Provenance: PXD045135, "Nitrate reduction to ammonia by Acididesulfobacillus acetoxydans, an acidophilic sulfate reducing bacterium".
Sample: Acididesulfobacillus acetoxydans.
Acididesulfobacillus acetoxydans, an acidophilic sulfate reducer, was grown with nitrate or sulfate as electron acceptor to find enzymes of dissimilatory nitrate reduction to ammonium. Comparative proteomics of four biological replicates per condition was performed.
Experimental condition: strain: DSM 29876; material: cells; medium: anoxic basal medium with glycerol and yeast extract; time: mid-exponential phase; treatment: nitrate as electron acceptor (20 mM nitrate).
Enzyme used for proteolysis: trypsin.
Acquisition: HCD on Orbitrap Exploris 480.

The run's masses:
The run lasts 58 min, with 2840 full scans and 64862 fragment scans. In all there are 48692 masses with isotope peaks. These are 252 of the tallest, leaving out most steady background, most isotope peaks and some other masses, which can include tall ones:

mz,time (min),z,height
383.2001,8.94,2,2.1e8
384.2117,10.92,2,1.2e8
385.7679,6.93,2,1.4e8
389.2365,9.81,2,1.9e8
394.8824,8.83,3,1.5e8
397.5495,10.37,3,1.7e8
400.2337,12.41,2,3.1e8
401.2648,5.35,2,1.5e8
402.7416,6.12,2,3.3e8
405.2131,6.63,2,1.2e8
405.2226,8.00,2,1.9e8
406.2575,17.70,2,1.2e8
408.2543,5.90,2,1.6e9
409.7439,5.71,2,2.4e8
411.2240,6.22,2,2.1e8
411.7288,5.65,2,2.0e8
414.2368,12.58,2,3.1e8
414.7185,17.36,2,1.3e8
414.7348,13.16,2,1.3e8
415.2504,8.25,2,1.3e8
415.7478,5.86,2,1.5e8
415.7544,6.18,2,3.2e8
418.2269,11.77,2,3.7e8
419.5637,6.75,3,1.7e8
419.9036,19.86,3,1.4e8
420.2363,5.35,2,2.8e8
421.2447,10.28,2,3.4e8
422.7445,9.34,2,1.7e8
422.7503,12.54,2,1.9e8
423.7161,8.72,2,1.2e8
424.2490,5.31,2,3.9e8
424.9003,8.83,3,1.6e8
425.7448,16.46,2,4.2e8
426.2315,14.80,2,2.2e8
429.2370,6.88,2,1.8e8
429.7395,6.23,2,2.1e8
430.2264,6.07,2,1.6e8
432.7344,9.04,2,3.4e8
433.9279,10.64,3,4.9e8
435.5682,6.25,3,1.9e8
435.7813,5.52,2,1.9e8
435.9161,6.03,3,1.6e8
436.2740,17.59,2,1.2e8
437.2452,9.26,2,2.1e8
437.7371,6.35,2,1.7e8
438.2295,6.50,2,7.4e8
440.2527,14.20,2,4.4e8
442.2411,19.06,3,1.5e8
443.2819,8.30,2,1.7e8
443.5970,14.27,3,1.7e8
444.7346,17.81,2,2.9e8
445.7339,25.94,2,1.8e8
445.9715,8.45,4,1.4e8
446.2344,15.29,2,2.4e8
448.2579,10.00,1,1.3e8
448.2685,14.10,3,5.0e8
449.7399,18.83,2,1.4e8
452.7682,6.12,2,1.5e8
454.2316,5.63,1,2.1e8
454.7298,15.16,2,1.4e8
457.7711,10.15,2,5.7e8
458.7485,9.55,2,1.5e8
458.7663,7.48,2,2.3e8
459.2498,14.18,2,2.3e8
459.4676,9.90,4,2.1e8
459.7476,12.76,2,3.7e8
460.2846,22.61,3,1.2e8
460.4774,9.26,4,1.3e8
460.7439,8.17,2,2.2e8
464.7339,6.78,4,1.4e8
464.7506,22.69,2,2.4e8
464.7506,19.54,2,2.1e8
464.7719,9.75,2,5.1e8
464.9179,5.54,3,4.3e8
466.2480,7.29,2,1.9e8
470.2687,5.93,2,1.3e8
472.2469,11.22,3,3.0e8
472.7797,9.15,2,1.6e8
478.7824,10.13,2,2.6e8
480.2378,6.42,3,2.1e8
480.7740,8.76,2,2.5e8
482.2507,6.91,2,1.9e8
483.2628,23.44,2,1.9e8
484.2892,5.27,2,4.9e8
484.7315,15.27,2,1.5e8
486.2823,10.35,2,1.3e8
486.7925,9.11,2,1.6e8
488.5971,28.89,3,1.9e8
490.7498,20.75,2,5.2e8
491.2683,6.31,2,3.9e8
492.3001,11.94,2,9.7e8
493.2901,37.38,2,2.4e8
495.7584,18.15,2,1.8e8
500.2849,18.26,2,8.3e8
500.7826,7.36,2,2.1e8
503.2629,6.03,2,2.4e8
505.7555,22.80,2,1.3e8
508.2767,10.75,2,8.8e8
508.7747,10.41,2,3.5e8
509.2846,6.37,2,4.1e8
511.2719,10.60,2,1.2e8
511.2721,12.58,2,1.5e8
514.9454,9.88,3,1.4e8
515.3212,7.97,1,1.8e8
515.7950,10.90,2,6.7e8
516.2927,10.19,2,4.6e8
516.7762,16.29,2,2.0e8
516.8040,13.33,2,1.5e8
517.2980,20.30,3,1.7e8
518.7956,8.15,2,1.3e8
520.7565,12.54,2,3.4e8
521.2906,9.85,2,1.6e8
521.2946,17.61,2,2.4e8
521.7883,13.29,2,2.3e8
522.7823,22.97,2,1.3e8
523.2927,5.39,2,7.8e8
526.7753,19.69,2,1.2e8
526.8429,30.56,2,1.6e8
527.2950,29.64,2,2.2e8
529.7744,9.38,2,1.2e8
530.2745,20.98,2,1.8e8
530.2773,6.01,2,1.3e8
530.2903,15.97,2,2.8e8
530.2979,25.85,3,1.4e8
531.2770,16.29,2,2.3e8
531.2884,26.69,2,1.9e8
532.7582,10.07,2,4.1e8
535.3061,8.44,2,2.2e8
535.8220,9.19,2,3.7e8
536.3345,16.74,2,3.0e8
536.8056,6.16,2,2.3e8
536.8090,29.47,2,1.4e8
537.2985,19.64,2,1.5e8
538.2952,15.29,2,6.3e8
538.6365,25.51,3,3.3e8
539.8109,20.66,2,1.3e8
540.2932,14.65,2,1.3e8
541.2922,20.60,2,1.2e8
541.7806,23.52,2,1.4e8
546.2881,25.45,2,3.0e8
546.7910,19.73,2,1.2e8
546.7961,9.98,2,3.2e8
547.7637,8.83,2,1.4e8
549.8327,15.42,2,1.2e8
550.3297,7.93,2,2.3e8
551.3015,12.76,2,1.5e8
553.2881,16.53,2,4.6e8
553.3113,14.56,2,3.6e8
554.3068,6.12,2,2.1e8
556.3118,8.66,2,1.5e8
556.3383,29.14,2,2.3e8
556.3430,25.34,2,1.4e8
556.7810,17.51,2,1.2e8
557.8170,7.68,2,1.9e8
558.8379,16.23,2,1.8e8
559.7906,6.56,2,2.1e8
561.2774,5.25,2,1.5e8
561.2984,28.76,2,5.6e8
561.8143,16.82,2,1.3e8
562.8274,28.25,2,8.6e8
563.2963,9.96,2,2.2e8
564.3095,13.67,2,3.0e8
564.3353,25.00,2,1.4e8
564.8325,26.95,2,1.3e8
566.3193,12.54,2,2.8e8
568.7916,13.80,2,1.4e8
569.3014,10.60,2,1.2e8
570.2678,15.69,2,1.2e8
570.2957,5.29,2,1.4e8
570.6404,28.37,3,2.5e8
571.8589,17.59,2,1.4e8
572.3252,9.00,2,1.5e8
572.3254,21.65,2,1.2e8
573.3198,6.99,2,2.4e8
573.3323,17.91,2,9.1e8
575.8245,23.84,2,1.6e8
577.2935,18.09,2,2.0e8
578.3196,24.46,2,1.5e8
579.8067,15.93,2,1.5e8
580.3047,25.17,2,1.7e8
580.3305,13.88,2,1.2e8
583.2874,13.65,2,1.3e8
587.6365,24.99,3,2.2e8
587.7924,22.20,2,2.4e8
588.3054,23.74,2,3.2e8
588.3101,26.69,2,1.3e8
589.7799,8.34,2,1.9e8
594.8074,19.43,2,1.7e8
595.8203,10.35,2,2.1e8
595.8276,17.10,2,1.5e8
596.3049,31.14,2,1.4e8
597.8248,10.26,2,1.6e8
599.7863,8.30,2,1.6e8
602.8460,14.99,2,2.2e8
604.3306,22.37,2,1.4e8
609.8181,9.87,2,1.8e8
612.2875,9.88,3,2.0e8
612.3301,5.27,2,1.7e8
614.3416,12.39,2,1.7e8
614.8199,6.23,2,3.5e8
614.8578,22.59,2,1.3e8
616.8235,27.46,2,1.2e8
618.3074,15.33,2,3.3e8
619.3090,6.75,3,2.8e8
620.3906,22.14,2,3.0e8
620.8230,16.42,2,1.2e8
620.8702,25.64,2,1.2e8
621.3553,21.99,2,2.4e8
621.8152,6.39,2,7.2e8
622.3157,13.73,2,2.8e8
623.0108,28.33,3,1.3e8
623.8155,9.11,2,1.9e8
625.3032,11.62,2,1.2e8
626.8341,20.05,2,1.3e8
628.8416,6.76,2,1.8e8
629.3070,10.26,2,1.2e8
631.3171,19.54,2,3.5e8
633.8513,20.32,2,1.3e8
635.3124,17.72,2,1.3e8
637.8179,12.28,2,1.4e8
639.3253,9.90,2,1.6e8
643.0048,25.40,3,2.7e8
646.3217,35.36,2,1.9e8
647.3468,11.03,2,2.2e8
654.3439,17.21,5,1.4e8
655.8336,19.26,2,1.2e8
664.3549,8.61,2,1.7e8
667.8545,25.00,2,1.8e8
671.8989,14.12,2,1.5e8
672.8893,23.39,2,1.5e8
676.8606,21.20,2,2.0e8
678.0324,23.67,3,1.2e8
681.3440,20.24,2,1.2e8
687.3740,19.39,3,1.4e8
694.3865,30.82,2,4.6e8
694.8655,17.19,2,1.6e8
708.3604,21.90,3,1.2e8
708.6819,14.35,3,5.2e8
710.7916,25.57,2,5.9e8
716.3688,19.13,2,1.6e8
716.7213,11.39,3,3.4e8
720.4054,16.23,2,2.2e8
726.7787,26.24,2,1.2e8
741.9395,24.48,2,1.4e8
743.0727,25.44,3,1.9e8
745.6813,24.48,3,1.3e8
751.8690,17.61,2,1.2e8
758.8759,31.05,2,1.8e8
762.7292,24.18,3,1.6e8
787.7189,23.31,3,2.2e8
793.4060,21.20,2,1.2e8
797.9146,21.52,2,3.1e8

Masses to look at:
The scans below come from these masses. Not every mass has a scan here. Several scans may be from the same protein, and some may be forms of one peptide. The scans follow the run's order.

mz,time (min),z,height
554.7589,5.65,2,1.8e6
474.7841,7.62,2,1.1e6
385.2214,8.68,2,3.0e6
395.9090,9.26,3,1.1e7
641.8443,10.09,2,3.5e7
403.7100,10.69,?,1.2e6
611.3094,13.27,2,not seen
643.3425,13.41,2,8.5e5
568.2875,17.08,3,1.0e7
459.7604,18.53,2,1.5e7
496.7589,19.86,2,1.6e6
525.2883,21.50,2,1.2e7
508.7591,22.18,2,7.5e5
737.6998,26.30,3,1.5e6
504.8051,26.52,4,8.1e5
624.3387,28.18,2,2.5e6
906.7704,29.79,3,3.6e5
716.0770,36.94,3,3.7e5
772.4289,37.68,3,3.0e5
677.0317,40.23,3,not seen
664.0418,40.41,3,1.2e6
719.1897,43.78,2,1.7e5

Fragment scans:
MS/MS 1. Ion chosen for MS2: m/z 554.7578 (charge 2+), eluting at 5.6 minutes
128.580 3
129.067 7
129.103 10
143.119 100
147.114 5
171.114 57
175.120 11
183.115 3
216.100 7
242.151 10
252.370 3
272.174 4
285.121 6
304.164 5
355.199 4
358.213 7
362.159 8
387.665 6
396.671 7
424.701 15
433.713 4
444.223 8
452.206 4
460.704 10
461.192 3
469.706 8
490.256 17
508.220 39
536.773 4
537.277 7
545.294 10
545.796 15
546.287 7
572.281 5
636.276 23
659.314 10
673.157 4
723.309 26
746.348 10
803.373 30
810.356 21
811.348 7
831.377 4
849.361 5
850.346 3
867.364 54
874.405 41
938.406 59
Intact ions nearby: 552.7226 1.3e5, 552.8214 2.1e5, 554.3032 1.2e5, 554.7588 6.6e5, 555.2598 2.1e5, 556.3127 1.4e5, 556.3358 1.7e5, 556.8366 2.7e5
Ranked matches:
* GIAGSSQGM[+15.9949]ER: very high, 99%
Identified fragments:
| m/z | ion |
|---|---|
| 129.07 | internal-AG |
| 143.12 | a2+ |
| 171.11 | b2+ |
| 175.12 | y1+ |
| 216.10 | internal-SQ |
| 242.15 | b3+ |
| 304.16 | y2+ |
| 362.16 | y6++ |
| 396.67 | y7-H2O++ |
| 444.22 | y4-CH4SO+ |
| 460.70 | y9-H2O++ |
| 461.19 | y9-NH3++ |
| 469.71 | y9++ |
| 508.22 | y4+ |
| 572.28 | y5-CH4SO+ |
| 636.28 | y5+ |
| 659.31 | y6-CH4SO+ |
| 723.31 | y6+ |
| 746.35 | y7-CH4SO+ |
| 803.37 | y8-CH4SO+ |
| 810.36 | y7+ |
| 849.36 | y8-H2O+ |
| 850.35 | y8-NH3+ |
| 867.36 | y8+ |
| 874.41 | y9-CH4SO+ |
| 938.41 | y9+ |

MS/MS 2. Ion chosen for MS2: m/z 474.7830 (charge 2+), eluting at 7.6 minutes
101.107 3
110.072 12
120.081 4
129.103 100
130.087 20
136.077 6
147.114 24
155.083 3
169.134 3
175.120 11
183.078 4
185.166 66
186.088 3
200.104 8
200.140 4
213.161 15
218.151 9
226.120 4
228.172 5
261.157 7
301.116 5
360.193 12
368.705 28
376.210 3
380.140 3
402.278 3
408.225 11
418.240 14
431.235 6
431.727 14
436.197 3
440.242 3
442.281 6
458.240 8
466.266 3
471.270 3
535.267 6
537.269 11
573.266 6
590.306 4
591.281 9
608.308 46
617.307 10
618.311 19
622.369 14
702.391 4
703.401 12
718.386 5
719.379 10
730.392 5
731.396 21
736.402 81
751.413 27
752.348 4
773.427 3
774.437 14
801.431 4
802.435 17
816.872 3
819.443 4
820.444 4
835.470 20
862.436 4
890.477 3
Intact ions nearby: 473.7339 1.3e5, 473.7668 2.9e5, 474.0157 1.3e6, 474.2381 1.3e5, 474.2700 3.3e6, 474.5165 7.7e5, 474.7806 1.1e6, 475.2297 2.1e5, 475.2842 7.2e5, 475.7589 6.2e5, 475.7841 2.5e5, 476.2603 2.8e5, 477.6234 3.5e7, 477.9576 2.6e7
Ranked matches:
* IVKAEFNK: very high, 99%
Identified fragments:
| m/z | ion |
|---|---|
| 101.11 | imm. K |
| 120.08 | imm. F |
| 129.10 | y1-H2O+ |
| 130.09 | y1-NH3+ |
| 147.11 | y1+ |
| 185.17 | a2+ |
| 200.14 | internal-KA |
| 213.16 | b2+ |
| 228.17 | internal-VK |
| 261.16 | y2+ |
| 360.19 | y6-NH3++ |
| 368.71 | y6++ |
| 408.23 | y3+ |
| 418.24 | y7++ |
| 466.27 | precursor-NH3++ |
| 537.27 | y4+ |
| 591.28 | y5-NH3+ |
| 608.31 | y5+ |
| 718.39 | y6-H2O+ |
| 719.38 | y6-NH3+ |
| 736.40 | y6+ |
| 835.47 | y7+ |

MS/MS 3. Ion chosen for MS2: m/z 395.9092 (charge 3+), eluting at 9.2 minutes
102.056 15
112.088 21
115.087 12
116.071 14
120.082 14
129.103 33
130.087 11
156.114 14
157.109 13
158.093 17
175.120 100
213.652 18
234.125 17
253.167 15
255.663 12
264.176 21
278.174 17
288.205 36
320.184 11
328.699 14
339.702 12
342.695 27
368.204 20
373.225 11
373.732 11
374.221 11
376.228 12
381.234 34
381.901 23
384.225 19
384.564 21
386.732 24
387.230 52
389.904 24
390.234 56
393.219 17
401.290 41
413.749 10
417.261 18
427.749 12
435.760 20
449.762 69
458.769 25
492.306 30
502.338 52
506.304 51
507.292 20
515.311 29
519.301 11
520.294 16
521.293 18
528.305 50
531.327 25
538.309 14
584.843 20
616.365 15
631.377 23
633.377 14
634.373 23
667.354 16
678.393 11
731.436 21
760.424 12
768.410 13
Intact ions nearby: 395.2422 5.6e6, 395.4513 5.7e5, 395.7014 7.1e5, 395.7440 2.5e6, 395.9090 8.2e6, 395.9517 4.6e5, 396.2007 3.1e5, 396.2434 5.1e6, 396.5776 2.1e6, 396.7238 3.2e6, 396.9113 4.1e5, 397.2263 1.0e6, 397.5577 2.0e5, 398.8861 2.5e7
Ranked matches:
* LRREETLIR: very high, 99%
Identified fragments:
| m/z | ion |
|---|---|
| 102.06 | imm. E |
| 112.09 | imm. R-NH3 |
| 157.11 | y1-H2O+ |
| 158.09 | y1-NH3+ |
| 175.12 | y1+ |
| 213.65 | b3++ |
| 253.17 | b2-NH3+ |
| 278.17 | b4++ |
| 288.21 | y2+ |
| 342.70 | b5++ |
| 389.90 | precursor-H2O+++ |
| 390.23 | precursor-NH3+++ |
| 393.22 | b6++ |
| 401.29 | y3+ |
| 449.76 | b7++ |
| 458.77 | y7++ |
| 502.34 | y4+ |
| 506.30 | b8++ |
| 528.31 | y8-NH3++ |
| 538.31 | b4-NH3+ |
| 631.38 | y5+ |
| 667.35 | b5-NH3+ |
| 760.42 | y6+ |
| 768.41 | b6-NH3+ |

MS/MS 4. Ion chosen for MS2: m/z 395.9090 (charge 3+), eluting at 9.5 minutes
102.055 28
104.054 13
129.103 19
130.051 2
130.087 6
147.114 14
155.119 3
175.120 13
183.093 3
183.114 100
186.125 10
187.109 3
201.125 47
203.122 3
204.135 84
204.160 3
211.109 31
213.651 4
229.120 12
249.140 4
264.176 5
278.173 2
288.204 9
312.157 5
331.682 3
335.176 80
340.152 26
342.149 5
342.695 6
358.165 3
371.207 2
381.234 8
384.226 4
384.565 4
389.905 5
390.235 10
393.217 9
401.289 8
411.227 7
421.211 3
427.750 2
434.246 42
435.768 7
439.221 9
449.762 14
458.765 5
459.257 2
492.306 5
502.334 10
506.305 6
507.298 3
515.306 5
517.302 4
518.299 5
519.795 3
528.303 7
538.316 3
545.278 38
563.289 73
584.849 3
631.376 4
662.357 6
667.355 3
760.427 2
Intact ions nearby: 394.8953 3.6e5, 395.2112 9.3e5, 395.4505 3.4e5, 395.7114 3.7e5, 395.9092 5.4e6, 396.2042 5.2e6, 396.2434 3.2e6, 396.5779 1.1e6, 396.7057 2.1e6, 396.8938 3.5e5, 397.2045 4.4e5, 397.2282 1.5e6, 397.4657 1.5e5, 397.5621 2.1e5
Same precursor as scan 3 and at about the same time. Recurring here: scan 3's b8++, y1+, y2+, y3+, y4+, y5+, y6+ and y7++.
Ranked matches:
* LRREETLIR: high, 90%
Identified fragments:
| m/z | ion |
|---|---|
| 102.06 | imm. E |
| 175.12 | y1+ |
| 213.65 | b3++ |
| 278.17 | b4++ |
| 288.20 | y2+ |
| 342.70 | b5++ |
| 389.91 | precursor-H2O+++ |
| 390.24 | precursor-NH3+++ |
| 393.22 | b6++ |
| 401.29 | y3+ |
| 449.76 | b7++ |
| 458.77 | y7++ |
| 502.33 | y4+ |
| 506.31 | b8++ |
| 528.30 | y8-NH3++ |
| 538.32 | b4-NH3+ |
| 631.38 | y5+ |
| 667.36 | b5-NH3+ |
| 760.43 | y6+ |

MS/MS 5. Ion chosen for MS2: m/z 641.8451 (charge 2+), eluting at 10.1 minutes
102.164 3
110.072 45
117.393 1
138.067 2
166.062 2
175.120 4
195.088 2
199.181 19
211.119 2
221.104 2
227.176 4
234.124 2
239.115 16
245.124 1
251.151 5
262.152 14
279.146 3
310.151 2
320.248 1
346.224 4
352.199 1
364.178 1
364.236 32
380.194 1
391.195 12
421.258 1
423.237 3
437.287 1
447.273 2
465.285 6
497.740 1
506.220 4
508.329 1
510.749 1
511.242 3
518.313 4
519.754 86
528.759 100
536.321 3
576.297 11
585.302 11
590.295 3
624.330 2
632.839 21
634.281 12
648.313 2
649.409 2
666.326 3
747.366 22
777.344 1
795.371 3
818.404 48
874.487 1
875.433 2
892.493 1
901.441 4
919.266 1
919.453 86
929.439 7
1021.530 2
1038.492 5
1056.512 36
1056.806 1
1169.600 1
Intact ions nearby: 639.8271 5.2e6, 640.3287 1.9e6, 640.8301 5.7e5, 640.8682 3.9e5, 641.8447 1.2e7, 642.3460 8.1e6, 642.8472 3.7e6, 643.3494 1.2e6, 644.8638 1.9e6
Ranked matches:
* IIHTALQDESR: very high, 99%
Identified fragments:
| m/z | ion |
|---|---|
| 110.07 | imm. H |
| 175.12 | y1+ |
| 199.18 | a2+ |
| 211.12 | internal-HT-CO |
| 221.10 | internal-HT-H2O |
| 227.18 | b2+ |
| 239.12 | internal-HT |
| 245.12 | y2-NH3+ |
| 251.15 | internal-IH |
| 262.15 | y2+ |
| 310.15 | internal-HTA |
| 346.22 | b3-H2O+ |
| 352.20 | internal-IHT |
| 364.24 | b3+ |
| 391.20 | y3+ |
| 423.24 | internal-IHTA |
| 437.29 | a4+ |
| 447.27 | b4-H2O+ |
| 465.29 | b4+ |
| 506.22 | y4+ |
| 508.33 | a5+ |
| 518.31 | b5-H2O+ |
| 519.75 | y9-H2O++ |
| 528.76 | y9++ |
| 536.32 | b5+ |
| 576.30 | y10-H2O++ |
| 585.30 | y10++ |
| 632.84 | precursor-H2O++ |
| 634.28 | y5+ |
| 649.41 | b6+ |
| 747.37 | y6+ |
| 818.40 | y7+ |
| 874.49 | b8-H2O+ |
| 892.49 | b8+ |
| 901.44 | y8-H2O+ |
| 919.45 | y8+ |
| 1021.53 | b9+ |
| 1038.49 | y9-H2O+ |
| 1056.51 | y9+ |
| 1169.60 | y10+ |

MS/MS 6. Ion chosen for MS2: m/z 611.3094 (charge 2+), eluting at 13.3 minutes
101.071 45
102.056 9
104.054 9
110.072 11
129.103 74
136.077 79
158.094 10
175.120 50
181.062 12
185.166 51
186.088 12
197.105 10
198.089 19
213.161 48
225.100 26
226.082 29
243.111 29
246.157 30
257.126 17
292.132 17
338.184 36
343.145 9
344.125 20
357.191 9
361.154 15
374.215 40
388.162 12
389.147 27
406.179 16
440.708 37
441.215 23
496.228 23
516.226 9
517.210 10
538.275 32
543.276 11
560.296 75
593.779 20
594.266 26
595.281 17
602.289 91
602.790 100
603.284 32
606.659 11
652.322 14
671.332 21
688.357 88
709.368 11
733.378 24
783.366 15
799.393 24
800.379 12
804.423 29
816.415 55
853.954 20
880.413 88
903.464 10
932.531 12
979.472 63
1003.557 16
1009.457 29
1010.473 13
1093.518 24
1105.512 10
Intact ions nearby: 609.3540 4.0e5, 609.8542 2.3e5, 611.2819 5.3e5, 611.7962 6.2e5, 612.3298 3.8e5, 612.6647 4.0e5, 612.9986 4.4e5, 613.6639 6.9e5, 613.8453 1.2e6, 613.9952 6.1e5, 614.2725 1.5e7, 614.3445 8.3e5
Ranked matches:
* VLEPMNPHER: very high, 99%
Identified fragments:
| m/z | ion |
|---|---|
| 102.06 | imm. E |
| 104.05 | imm. M |
| 110.07 | imm. H |
| 158.09 | y1-NH3+ |
| 175.12 | y1+ |
| 185.17 | a2+ |
| 213.16 | b2+ |
| 343.15 | internal-PMN |
| 440.71 | y7++ |
| 441.22 | y3+ |
| 496.23 | y8-H2O++ |
| 538.28 | y4+ |
| 602.79 | precursor-NH3++ |
| 652.32 | y5+ |
| 783.37 | y6+ |
| 880.41 | y7+ |
| 1009.46 | y8+ |
| 1105.51 | y9-NH3+ |

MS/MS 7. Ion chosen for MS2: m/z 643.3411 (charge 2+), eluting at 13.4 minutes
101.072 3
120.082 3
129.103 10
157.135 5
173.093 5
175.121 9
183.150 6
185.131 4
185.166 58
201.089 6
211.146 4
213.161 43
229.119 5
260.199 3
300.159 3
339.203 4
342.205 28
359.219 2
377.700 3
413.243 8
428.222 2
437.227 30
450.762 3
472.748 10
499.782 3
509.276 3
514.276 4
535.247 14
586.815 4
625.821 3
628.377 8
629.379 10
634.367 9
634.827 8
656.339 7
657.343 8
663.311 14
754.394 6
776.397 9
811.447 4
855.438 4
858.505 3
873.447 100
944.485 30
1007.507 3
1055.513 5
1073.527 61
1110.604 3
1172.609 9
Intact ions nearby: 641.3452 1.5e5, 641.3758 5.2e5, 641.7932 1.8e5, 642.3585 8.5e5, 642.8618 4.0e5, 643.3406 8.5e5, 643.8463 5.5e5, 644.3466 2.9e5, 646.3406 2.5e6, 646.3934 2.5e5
Ranked matches:
* IVEAPLQGRSDT: high, 90%
Identified fragments:
| m/z | ion |
|---|---|
| 101.07 | imm. Q |
| 173.09 | internal-EA-CO |
| 183.15 | internal-PL-CO |
| 185.17 | a2+ |
| 201.09 | internal-EA |
| 211.15 | internal-PL |
| 213.16 | b2+ |
| 229.12 | internal-VE |
| 300.16 | internal-VEA |
| 339.20 | internal-PLQ |
| 342.21 | b3+ |
| 413.24 | b4+ |
| 428.22 | y8-H2O++ |
| 437.23 | y8++ |
| 472.75 | y9++ |
| 535.25 | y5+ |
| 634.83 | precursor-NH3++ |
| 663.31 | y6+ |
| 776.40 | y7+ |
| 855.44 | y8-H2O+ |
| 873.45 | y8+ |
| 944.49 | y9+ |
| 1055.51 | y10-H2O+ |
| 1073.53 | y10+ |
| 1172.61 | y11+ |

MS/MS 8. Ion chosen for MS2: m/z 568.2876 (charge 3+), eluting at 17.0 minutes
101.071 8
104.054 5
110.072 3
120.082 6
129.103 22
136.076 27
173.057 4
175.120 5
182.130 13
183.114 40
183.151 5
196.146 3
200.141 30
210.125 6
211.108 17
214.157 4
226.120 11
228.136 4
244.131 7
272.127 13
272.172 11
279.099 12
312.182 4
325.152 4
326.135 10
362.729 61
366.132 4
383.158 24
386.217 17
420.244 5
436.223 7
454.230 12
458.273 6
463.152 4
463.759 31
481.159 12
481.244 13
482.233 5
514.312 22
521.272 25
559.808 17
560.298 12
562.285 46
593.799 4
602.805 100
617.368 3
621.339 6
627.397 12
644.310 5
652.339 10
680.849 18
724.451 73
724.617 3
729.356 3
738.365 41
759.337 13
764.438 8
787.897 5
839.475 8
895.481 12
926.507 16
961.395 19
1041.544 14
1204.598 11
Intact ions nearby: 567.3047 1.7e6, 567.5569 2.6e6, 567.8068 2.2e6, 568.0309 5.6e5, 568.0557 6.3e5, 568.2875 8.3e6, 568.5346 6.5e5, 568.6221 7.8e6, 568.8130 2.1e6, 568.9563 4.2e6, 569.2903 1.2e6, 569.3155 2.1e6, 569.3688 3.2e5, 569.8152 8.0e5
Ranked matches:
* QVDGVYDSDPLKNPR: very high, 99%
Identified fragments:
| m/z | ion |
|---|---|
| 101.07 | a1+ |
| 136.08 | imm. Y |
| 173.06 | internal-DG |
| 175.12 | y1+ |
| 200.14 | a2+ |
| 210.13 | b2-H2O+ |
| 211.11 | b2-NH3+ |
| 228.14 | b2+ |
| 272.13 | internal-VDG |
| 272.17 | y2+ |
| 279.10 | internal-YD |
| 325.15 | b3-H2O+ |
| 326.14 | b3-NH3+ |
| 362.73 | y6++ |
| 366.13 | internal-YDS |
| 383.16 | b4-NH3+ |
| 386.22 | y3+ |
| 420.24 | y7++ |
| 463.76 | y8++ |
| 481.16 | internal-YDSD |
| 481.24 | b5-H2O+ |
| 514.31 | y4+ |
| 521.27 | y9++ |
| 562.29 | precursor-H2O+++ |
| 593.80 | y10-H2O++ |
| 602.81 | y10++ |
| 627.40 | y5+ |
| 644.31 | b6-H2O+ |
| 652.34 | y11++ |
| 680.85 | y12++ |
| 724.45 | y6+ |
| 729.36 | y13-H2O++ |
| 738.37 | y13++ |
| 759.34 | b7-H2O+ |
| 787.90 | y14++ |
| 839.48 | y7+ |
| 926.51 | y8+ |
| 961.40 | b9-H2O+ |
| 1041.54 | y9+ |
| 1204.60 | y10+ |

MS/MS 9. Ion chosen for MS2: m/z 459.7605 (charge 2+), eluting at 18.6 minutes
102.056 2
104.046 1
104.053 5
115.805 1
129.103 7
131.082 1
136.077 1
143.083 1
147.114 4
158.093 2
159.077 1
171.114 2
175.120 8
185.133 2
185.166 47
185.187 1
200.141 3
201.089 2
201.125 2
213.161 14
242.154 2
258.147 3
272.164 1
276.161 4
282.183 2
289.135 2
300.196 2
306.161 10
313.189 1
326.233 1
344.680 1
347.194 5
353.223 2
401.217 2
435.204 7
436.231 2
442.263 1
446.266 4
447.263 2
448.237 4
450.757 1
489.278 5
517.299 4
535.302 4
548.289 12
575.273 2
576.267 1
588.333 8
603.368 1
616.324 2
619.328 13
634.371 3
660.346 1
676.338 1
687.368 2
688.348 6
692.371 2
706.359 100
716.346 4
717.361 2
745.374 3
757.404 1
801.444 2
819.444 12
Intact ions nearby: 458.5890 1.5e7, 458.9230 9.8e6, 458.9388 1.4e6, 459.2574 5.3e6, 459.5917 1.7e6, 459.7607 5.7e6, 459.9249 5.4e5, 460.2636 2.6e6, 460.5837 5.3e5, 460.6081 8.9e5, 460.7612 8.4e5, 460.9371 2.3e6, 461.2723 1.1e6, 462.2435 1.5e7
Ranked matches:
* VLSAIEMR: very high, 99%
Identified fragments:
| m/z | ion |
|---|---|
| 102.06 | imm. E |
| 104.05 | imm. M |
| 131.08 | internal-SA-CO |
| 158.09 | y1-NH3+ |
| 159.08 | internal-SA |
| 175.12 | y1+ |
| 185.17 | a2+ |
| 201.13 | internal-LS |
| 213.16 | b2+ |
| 272.16 | internal-LSA |
| 282.18 | b3-H2O+ |
| 289.14 | y2-NH3+ |
| 300.20 | b3+ |
| 306.16 | y2+ |
| 344.68 | y6-H2O++ |
| 353.22 | b4-H2O+ |
| 401.22 | y7-H2O++ |
| 435.20 | y3+ |
| 450.76 | precursor-H2O++ |
| 548.29 | y4+ |
| 619.33 | y5+ |
| 688.35 | y6-H2O+ |
| 706.36 | y6+ |
| 819.44 | y7+ |
Looks chimeric with: RQYPAEVVNFR/3 at m/z 460.25, with y3+ 436.23, y4+ 535.30, b5+ 616.32, y5+ 634.37

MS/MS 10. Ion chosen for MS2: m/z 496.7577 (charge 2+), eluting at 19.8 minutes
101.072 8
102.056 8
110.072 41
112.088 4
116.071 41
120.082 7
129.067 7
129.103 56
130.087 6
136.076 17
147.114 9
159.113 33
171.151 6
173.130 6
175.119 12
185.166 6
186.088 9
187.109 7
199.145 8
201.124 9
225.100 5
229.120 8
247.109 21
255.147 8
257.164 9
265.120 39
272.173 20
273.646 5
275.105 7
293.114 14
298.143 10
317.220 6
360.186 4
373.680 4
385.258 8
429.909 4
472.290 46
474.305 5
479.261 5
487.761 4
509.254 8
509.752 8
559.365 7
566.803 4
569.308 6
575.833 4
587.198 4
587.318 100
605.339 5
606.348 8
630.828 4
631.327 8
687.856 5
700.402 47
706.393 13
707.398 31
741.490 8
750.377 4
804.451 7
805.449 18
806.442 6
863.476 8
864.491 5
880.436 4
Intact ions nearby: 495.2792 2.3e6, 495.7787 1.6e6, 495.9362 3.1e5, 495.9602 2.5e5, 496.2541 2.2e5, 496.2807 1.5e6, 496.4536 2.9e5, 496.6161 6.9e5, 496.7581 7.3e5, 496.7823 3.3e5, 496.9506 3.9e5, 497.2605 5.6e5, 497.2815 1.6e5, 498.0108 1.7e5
Ranked matches:
* EYIDSLPR: very high, 99%
Identified fragments:
| m/z | ion |
|---|---|
| 102.06 | a1+ |
| 112.09 | imm. R-NH3 |
| 136.08 | imm. Y |
| 175.12 | y1+ |
| 255.15 | y2-NH3+ |
| 265.12 | a2+ |
| 272.17 | y2+ |
| 275.11 | b2-H2O+ |
| 293.11 | b2+ |
| 385.26 | y3+ |
| 472.29 | y4+ |
| 569.31 | y5-H2O+ |
| 587.32 | y5+ |
| 700.40 | y6+ |

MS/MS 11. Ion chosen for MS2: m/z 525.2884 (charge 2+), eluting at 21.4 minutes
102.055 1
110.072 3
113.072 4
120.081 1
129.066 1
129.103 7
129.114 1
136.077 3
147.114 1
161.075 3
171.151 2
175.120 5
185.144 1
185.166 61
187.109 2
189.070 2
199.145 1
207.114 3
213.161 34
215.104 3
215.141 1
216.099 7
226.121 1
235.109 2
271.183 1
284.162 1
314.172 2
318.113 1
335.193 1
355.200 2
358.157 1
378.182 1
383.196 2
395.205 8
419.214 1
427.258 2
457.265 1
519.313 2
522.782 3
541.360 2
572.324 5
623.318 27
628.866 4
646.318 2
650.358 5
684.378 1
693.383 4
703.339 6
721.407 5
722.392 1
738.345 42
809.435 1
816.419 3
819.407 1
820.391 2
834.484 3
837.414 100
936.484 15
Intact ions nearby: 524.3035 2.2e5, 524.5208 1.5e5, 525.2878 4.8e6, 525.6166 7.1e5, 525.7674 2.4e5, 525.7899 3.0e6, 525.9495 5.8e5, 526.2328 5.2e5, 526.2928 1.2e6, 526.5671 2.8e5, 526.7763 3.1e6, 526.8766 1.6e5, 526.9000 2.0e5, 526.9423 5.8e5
Ranked matches:
* IVVDVEGYR: very high, 99%
Identified fragments:
| m/z | ion |
|---|---|
| 102.06 | imm. E |
| 129.11 | imm. R |
| 136.08 | imm. Y |
| 171.15 | internal-VV-CO |
| 175.12 | y1+ |
| 185.17 | a2+ |
| 187.11 | internal-VD-CO |
| 199.15 | internal-VV |
| 213.16 | b2+ |
| 215.10 | internal-VD |
| 314.17 | internal-VVD |
| 378.18 | y3-NH3+ |
| 395.21 | y3+ |
| 419.21 | y7++ |
| 427.26 | b4+ |
| 623.32 | y5+ |
| 738.35 | y6+ |
| 819.41 | y7-H2O+ |
| 820.39 | y7-NH3+ |
| 837.41 | y7+ |
| 936.48 | y8+ |

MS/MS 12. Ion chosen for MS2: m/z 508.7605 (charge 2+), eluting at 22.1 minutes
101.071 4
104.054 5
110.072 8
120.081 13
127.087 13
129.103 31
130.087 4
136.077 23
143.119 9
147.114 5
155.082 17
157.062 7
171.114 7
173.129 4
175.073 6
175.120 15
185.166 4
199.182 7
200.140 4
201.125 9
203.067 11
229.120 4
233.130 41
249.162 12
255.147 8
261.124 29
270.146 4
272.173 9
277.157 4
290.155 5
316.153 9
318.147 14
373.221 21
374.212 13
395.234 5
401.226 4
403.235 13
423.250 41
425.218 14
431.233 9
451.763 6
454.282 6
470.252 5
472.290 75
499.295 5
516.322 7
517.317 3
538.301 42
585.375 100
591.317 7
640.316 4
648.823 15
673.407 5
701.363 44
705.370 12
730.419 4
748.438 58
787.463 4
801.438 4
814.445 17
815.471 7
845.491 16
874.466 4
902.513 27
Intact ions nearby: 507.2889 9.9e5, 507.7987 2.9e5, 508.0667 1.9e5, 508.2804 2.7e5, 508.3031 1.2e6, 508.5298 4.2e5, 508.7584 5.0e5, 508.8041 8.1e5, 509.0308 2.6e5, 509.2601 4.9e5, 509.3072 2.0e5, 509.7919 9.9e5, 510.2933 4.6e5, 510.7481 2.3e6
Ranked matches:
* SDLYLSYR: very high, 99%
Identified fragments:
| m/z | ion |
|---|---|
| 136.08 | imm. Y |
| 175.07 | a2+ |
| 175.12 | y1+ |
| 203.07 | b2+ |
| 316.15 | b3+ |
| 425.22 | y3+ |
| 538.30 | y4+ |
| 701.36 | y5+ |
| 814.45 | y6+ |
Looks chimeric with: LGPYLVTPR/2 at m/z 508.30, with b2+ 171.11, y2+ 272.17, y3+ 373.22, b4+ 431.23, y4+ 472.29, y5+ 585.38, y6+ 748.44, y7+ 845.49, y8+ 902.51

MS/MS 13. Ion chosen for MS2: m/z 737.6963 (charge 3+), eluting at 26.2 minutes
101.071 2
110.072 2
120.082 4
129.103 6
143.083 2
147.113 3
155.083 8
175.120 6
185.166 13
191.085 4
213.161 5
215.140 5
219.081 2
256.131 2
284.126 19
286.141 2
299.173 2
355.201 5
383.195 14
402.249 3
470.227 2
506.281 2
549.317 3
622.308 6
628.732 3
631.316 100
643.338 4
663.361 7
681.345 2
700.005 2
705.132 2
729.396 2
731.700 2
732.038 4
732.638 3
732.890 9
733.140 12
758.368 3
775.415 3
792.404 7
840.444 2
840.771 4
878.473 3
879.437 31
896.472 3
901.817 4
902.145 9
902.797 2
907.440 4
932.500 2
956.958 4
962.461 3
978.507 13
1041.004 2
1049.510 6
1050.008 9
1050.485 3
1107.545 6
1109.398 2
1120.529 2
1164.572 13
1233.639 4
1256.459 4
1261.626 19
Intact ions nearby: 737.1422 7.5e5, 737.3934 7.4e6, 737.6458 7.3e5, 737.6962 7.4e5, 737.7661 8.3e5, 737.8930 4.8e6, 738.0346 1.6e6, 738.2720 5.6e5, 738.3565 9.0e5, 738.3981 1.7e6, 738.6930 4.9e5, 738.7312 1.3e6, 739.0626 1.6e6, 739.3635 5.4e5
Ranked matches:
* IGQVFRDQFGTGFDHTVMR: high, 90%
Identified fragments:
| m/z | ion |
|---|---|
| 101.07 | imm. Q |
| 110.07 | imm. H |
| 120.08 | imm. F |
| 175.12 | y1+ |
| 299.17 | b3+ |
| 506.28 | y4+ |
| 643.34 | y5+ |
| 700.01 | y18+++ |
| 731.70 | precursor-H2O+++ |
| 732.04 | precursor-NH3+++ |
| 758.37 | y6+ |
| 907.44 | y15++ |
| 956.96 | y16++ |
| 962.46 | y8+ |
| 1041.00 | y18-NH3++ |
| 1049.51 | y18++ |
| 1050.01 | y18++ isotope |
| 1120.53 | y10+ |
Looks chimeric with: LVPGEVSENFNIR/2 at m/z 737.39, with b2+ 213.16, y3+ 402.25, y4+ 549.32, y5+ 663.36, y6+ 792.40, y7+ 879.44, y8+ 978.51, y9+ 1107.55, y10+ 1164.57, y11+ 1261.63

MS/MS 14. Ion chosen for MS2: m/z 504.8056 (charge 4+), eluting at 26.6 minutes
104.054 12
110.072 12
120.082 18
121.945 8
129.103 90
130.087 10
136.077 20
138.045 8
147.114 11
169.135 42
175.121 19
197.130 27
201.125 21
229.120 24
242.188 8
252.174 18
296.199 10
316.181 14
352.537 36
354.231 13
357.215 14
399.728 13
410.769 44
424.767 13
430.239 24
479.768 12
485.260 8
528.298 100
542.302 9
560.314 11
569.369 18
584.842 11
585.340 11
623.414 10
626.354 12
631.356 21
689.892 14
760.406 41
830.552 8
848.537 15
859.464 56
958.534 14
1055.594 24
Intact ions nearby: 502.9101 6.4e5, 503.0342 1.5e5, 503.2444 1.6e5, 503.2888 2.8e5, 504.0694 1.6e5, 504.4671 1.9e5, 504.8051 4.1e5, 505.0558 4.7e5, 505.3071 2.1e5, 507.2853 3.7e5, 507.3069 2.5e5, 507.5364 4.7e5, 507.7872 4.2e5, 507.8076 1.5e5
Ranked matches:
* LLSRAGDRVSLVGLVYGIK: very low, 35%
Identified fragments:
| m/z | ion |
|---|---|
| 129.10 | y1-H2O+ |
| 130.09 | y1-NH3+ |
| 136.08 | imm. Y |
| 147.11 | y1+ |
| 242.19 | y2-H2O+ |
| 296.20 | b3-H2O+ |
| 352.54 | b10+++ |
| 357.22 | internal-SLVG |
| 424.77 | y8++ |
| 528.30 | b10++ |
| 584.84 | b11++ |
| 585.34 | b11++ isotope |
| 848.54 | y8+ |
| 1055.59 | b10+ |

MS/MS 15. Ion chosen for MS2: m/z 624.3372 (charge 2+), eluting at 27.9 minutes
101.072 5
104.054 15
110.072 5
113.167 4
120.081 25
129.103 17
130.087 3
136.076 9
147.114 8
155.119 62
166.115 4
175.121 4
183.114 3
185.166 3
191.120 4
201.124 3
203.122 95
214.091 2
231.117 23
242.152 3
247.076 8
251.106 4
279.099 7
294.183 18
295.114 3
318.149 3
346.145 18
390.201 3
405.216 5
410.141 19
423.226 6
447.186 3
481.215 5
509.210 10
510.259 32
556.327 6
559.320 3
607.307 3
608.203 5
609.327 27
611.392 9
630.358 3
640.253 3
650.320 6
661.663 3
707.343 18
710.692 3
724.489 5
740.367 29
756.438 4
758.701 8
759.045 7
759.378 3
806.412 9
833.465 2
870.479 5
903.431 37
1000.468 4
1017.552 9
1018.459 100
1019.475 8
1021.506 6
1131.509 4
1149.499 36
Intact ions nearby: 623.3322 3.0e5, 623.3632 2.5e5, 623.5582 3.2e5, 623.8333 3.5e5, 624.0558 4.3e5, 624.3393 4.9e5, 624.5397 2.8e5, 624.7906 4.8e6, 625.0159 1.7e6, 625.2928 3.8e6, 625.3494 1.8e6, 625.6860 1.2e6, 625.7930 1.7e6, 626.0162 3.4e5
Ranked matches:
* MVFNSLGNPLR: very high, 99%
Identified fragments:
| m/z | ion |
|---|---|
| 104.05 | imm. M |
| 120.08 | imm. F |
| 175.12 | y1+ |
| 203.12 | a2+ |
| 231.12 | b2+ |
| 556.33 | y5+ |
| 756.44 | y7+ |
| 870.48 | y8+ |
| 1017.55 | y9+ |
Looks chimeric with: VMDYMVSEFK/2 at m/z 624.79, with y1+ 147.11, y2+ 294.18, b3+ 346.15, y3+ 423.23, b4+ 509.21, y4+ 510.26, y5+ 609.33, b5+ 640.25, y6+ 740.37, y7+ 903.43, y8+ 1018.46, y9+ 1149.50

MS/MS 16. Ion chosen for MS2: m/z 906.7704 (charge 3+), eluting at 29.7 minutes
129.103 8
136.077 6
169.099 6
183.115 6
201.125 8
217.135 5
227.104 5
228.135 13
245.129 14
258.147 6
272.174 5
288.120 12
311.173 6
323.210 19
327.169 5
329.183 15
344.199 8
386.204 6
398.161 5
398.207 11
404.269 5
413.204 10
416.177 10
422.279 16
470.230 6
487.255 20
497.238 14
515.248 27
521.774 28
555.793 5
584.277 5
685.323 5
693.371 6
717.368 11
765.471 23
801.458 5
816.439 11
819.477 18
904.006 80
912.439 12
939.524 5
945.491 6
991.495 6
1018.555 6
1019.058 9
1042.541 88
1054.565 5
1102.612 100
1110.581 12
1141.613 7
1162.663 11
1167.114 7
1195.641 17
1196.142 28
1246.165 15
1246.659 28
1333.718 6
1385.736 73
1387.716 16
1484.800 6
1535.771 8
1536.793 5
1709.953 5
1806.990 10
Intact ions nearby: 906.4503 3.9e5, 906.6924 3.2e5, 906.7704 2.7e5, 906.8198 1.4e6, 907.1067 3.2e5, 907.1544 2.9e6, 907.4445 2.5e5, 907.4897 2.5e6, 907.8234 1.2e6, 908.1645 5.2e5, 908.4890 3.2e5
Ranked matches:
* GGGAGSGGAFGPFYPAEQPLLSEHAESK: low, 60%
Identified fragments:
| m/z | ion |
|---|---|
| 129.10 | y1-H2O+ |
| 136.08 | imm. Y |
| 555.79 | y10++ |
| 991.50 | y18-H2O++ |
| 1110.58 | y10+ |
| 1535.77 | y14+ |

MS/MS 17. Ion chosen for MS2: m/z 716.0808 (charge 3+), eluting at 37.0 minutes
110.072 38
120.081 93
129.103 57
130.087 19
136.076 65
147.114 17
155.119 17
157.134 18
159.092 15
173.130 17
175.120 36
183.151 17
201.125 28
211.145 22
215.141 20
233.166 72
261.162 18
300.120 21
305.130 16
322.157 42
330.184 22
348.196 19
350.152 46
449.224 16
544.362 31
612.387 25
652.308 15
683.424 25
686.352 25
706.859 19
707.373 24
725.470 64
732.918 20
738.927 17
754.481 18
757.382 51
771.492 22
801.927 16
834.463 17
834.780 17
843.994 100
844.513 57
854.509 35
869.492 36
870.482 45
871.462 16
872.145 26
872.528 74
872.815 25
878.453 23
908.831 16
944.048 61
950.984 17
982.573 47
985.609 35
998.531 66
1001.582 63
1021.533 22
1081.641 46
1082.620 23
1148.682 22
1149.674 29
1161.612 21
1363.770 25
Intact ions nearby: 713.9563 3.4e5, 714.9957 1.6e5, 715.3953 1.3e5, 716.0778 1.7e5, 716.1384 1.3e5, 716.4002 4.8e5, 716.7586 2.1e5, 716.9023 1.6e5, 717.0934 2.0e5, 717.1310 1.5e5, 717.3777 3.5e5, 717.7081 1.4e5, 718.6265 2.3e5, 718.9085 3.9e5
Ranked matches:
* RGETLEALQYLTNLAVAKR: high, 90%
Identified fragments:
| m/z | ion |
|---|---|
| 136.08 | imm. Y |
| 175.12 | y1+ |
| 544.36 | y5+ |
| 686.35 | b6+ |
| 757.38 | b7+ |
| 771.49 | y7+ |
| 801.93 | b14++ |
| 854.51 | y8-H2O+ |
| 870.48 | b8+ |
| 872.53 | y8+ |
| 878.45 | b16-NH3++ |
| 985.61 | y9+ |
| 998.53 | b9+ |
| 1148.68 | y10+ |
| 1161.61 | b10+ |
Looks chimeric with: WYVIDAAGLPLGR/2 at m/z 715.90, with b2+ 350.15, b3+ 449.22, y6+ 612.39, y7+ 683.42, y9+ 869.49, y10+ 982.57, y11+ 1081.64

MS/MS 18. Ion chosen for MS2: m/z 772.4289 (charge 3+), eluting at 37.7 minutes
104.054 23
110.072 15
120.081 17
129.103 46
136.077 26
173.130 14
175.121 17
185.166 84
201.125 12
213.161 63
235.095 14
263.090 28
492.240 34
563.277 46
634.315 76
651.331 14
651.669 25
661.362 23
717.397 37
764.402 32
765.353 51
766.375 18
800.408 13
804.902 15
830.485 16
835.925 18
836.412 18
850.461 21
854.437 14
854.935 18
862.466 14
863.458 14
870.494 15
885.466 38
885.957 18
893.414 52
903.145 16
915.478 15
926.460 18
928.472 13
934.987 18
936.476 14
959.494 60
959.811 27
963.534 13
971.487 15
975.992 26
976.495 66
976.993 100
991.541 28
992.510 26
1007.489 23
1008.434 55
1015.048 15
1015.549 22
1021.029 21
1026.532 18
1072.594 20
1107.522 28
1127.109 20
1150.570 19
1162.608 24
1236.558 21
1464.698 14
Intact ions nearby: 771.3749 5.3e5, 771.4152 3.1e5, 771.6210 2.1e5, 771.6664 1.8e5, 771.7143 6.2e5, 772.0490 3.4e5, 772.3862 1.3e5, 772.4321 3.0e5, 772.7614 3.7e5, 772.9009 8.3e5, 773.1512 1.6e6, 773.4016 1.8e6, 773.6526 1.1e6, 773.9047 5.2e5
Ranked matches:
* TGKTVEDAVTAGLIELGVEREK: low, 60%
Identified fragments:
| m/z | ion |
|---|---|
| 129.10 | y1-H2O+ |
| 717.40 | y6+ |
| 830.49 | y7+ |
| 850.46 | y16++ |
| 1015.05 | y19++ |
| 1015.55 | y19++ isotope |
| 1072.59 | y9+ |
Looks chimeric with: IVVAYDKTGKPITTHDLEVDGAMAAWMR/4 at m/z 772.90, with y1+ 175.12, b2+ 213.16, y3+ 492.24, y4+ 563.28, y5+ 634.32, b6+ 661.36, y6+ 765.35, y8+ 893.41, y11+ 1236.56

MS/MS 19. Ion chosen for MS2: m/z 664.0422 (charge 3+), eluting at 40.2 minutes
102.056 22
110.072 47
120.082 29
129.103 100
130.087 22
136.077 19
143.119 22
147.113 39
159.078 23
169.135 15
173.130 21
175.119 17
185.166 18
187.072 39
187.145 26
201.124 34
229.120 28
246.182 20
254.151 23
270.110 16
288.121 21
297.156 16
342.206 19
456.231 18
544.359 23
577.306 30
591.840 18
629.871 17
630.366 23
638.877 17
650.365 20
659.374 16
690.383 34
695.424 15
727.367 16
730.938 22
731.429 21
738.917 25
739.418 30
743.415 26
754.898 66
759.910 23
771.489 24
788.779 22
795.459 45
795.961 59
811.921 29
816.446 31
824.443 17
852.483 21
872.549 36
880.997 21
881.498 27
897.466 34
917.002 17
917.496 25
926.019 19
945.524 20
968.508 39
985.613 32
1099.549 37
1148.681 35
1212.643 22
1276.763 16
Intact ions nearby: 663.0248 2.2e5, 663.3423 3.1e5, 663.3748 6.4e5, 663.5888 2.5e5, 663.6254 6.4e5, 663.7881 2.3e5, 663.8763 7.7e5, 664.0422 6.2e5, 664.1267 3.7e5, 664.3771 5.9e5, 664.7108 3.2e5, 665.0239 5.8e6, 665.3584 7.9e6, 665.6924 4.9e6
Against scan 17, the neutral mass is about 156.12 Da lighter. Shared peaks include that scan's y1+, y5+, y7+, y9+ and y10+.
Ranked matches:
* GETLEALQYLTNLAVAKR: very high, 99%
Identified fragments:
| m/z | ion |
|---|---|
| 102.06 | imm. E |
| 136.08 | imm. Y |
| 159.08 | a2+ |
| 175.12 | y1+ |
| 187.07 | b2+ |
| 270.11 | b3-H2O+ |
| 288.12 | b3+ |
| 544.36 | y5+ |
| 629.87 | y11-H2O++ |
| 630.37 | y11-NH3++ |
| 638.88 | y11++ |
| 695.42 | y12++ |
| 730.94 | y13++ |
| 771.49 | y7+ |
| 795.46 | y14++ |
| 795.96 | y14++ isotope |
| 872.55 | y8+ |
| 985.61 | y9+ |
| 1148.68 | y10+ |
| 1276.76 | y11+ |
Looks chimeric with: GITVNPAQLMAGISHAAWR/3 at m/z 665.02, with y6+ 727.37, y9+ 968.51, y10+ 1099.55, y11+ 1212.64

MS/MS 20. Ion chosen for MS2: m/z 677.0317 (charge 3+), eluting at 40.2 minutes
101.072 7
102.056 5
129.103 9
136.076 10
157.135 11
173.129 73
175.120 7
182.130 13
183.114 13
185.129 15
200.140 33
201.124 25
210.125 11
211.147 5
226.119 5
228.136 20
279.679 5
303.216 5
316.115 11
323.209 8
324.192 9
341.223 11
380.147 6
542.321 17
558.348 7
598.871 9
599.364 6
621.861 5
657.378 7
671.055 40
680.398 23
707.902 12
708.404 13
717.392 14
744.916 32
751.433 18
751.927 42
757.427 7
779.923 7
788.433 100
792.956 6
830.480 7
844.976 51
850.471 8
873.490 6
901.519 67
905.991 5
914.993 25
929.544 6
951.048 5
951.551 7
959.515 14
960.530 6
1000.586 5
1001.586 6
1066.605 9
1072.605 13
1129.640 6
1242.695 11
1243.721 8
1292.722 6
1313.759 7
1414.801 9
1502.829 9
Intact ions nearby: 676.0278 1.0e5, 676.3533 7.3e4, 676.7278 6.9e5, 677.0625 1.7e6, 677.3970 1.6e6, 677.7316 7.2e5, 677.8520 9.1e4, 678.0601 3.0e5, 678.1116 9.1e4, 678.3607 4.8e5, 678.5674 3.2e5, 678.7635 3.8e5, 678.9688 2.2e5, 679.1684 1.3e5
Ranked matches:
* TVEDAVTAGLIELGVEREK: high, 90%
Identified fragments:
| m/z | ion |
|---|---|
| 102.06 | imm. E |
| 129.10 | y1-H2O+ |
| 173.13 | a2+ |
| 183.11 | b2-H2O+ |
| 201.12 | b2+ |
| 316.12 | internal-EDA |
| 621.86 | y11++ |
| 657.38 | y12++ |
| 707.90 | y13++ |
| 708.40 | y13++ isotope |
| 717.39 | y6+ |
| 757.43 | y14++ |
| 792.96 | y15++ |
| 830.48 | y7+ |
| 850.47 | y16++ |
| 905.99 | y17-H2O++ |
| 914.99 | y17++ |
| 959.52 | y8+ |
| 1072.61 | y9+ |
| 1242.70 | y11+ |
| 1313.76 | y12+ |
| 1414.80 | y13+ |

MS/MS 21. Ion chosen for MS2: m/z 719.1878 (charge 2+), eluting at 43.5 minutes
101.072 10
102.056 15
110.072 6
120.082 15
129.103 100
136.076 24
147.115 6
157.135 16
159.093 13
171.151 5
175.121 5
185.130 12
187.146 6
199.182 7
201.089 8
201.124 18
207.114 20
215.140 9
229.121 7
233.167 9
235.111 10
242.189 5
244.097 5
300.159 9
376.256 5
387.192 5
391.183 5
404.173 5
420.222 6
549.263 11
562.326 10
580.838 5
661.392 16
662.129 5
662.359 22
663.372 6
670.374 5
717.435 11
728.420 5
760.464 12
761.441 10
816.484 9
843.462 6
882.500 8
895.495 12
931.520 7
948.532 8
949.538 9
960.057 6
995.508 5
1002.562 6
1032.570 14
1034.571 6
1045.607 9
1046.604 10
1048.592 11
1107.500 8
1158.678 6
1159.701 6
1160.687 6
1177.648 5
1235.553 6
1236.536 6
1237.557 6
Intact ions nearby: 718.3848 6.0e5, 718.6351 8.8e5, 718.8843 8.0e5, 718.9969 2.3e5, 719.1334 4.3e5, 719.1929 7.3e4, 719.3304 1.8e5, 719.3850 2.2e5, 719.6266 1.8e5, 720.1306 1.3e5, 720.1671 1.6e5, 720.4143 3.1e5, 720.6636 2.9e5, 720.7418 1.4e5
Ranked matches: unassigned

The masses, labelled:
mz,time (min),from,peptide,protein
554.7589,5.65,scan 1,GIAGSSQGM[+15.9949]ER,pyrH
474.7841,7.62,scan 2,IVKAEFNK,Sugar transferase (A0A8S0Y4P5)
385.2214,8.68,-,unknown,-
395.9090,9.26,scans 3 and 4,LRREETLIR,khpB
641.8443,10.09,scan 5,IIHTALQDESR,khpB
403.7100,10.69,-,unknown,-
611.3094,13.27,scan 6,VLEPMNPHER,khpB
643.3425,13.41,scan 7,IVEAPLQGRSDT,"4Fe-4S ferredoxin, iron-sulfur binding domain protein (A0A8S0VWI9)"
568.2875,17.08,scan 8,QVDGVYDSDPLKNPR,pyrH
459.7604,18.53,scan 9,VLSAIEMR,pyrH
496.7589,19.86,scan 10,EYIDSLPR,Sugar transferase (A0A8S0Y4P5)
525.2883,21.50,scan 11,IVVDVEGYR,khpB
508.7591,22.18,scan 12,SDLYLSYR,Sugar transferase (A0A8S0Y4P5)
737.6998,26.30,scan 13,IGQVFRDQFGTGFDHTVMR,Sugar transferase (A0A8S0Y4P5)
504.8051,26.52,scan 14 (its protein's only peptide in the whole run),LLSRAGDRVSLVGLVYGIK (only a guess),"Uncharacterized protein (A0A8S0X1I3), if the peptide is right (rests on one peptide)"
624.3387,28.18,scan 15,MVFNSLGNPLR,Major facilitator super MFS 1 (A0A8S0VX97)
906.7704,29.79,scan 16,GGGAGSGGAFGPFYPAEQPLLSEHAESK (uncertain),"Major facilitator super MFS 1 (A0A8S0VX97), if the peptide is right"
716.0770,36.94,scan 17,RGETLEALQYLTNLAVAKR,khpB
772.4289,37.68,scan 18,TGKTVEDAVTAGLIELGVEREK (uncertain),"khpB, if the peptide is right"
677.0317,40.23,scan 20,TVEDAVTAGLIELGVEREK,khpB
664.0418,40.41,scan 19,GETLEALQYLTNLAVAKR,khpB
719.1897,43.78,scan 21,unknown,-

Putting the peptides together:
- Scans 1, 8 and 9: 3 peptides of Uridylate kinase (pyrH, A0A8S0VY35). These scans cover residues 60-70, 101-108 and 163-177 of its 241 residues.
- Scans 2, 10, 12 and 13: 4 peptides of Sugar transferase (DEACI_2093, A0A8S0Y4P5). These scans cover residues 61-68, 77-84, 154-161 and 282-300 of its 311 residues.
- Scans 3, 4, 5, 6, 11, 17, 19 and 20: 7 peptides of RNA-binding protein KhpB (khpB, A0A8S0W1S5). These scans cover residues 10-28, 107-125, 132-149, 166-175 and 177-187 of its 211 residues. Scan 18 may belong here too.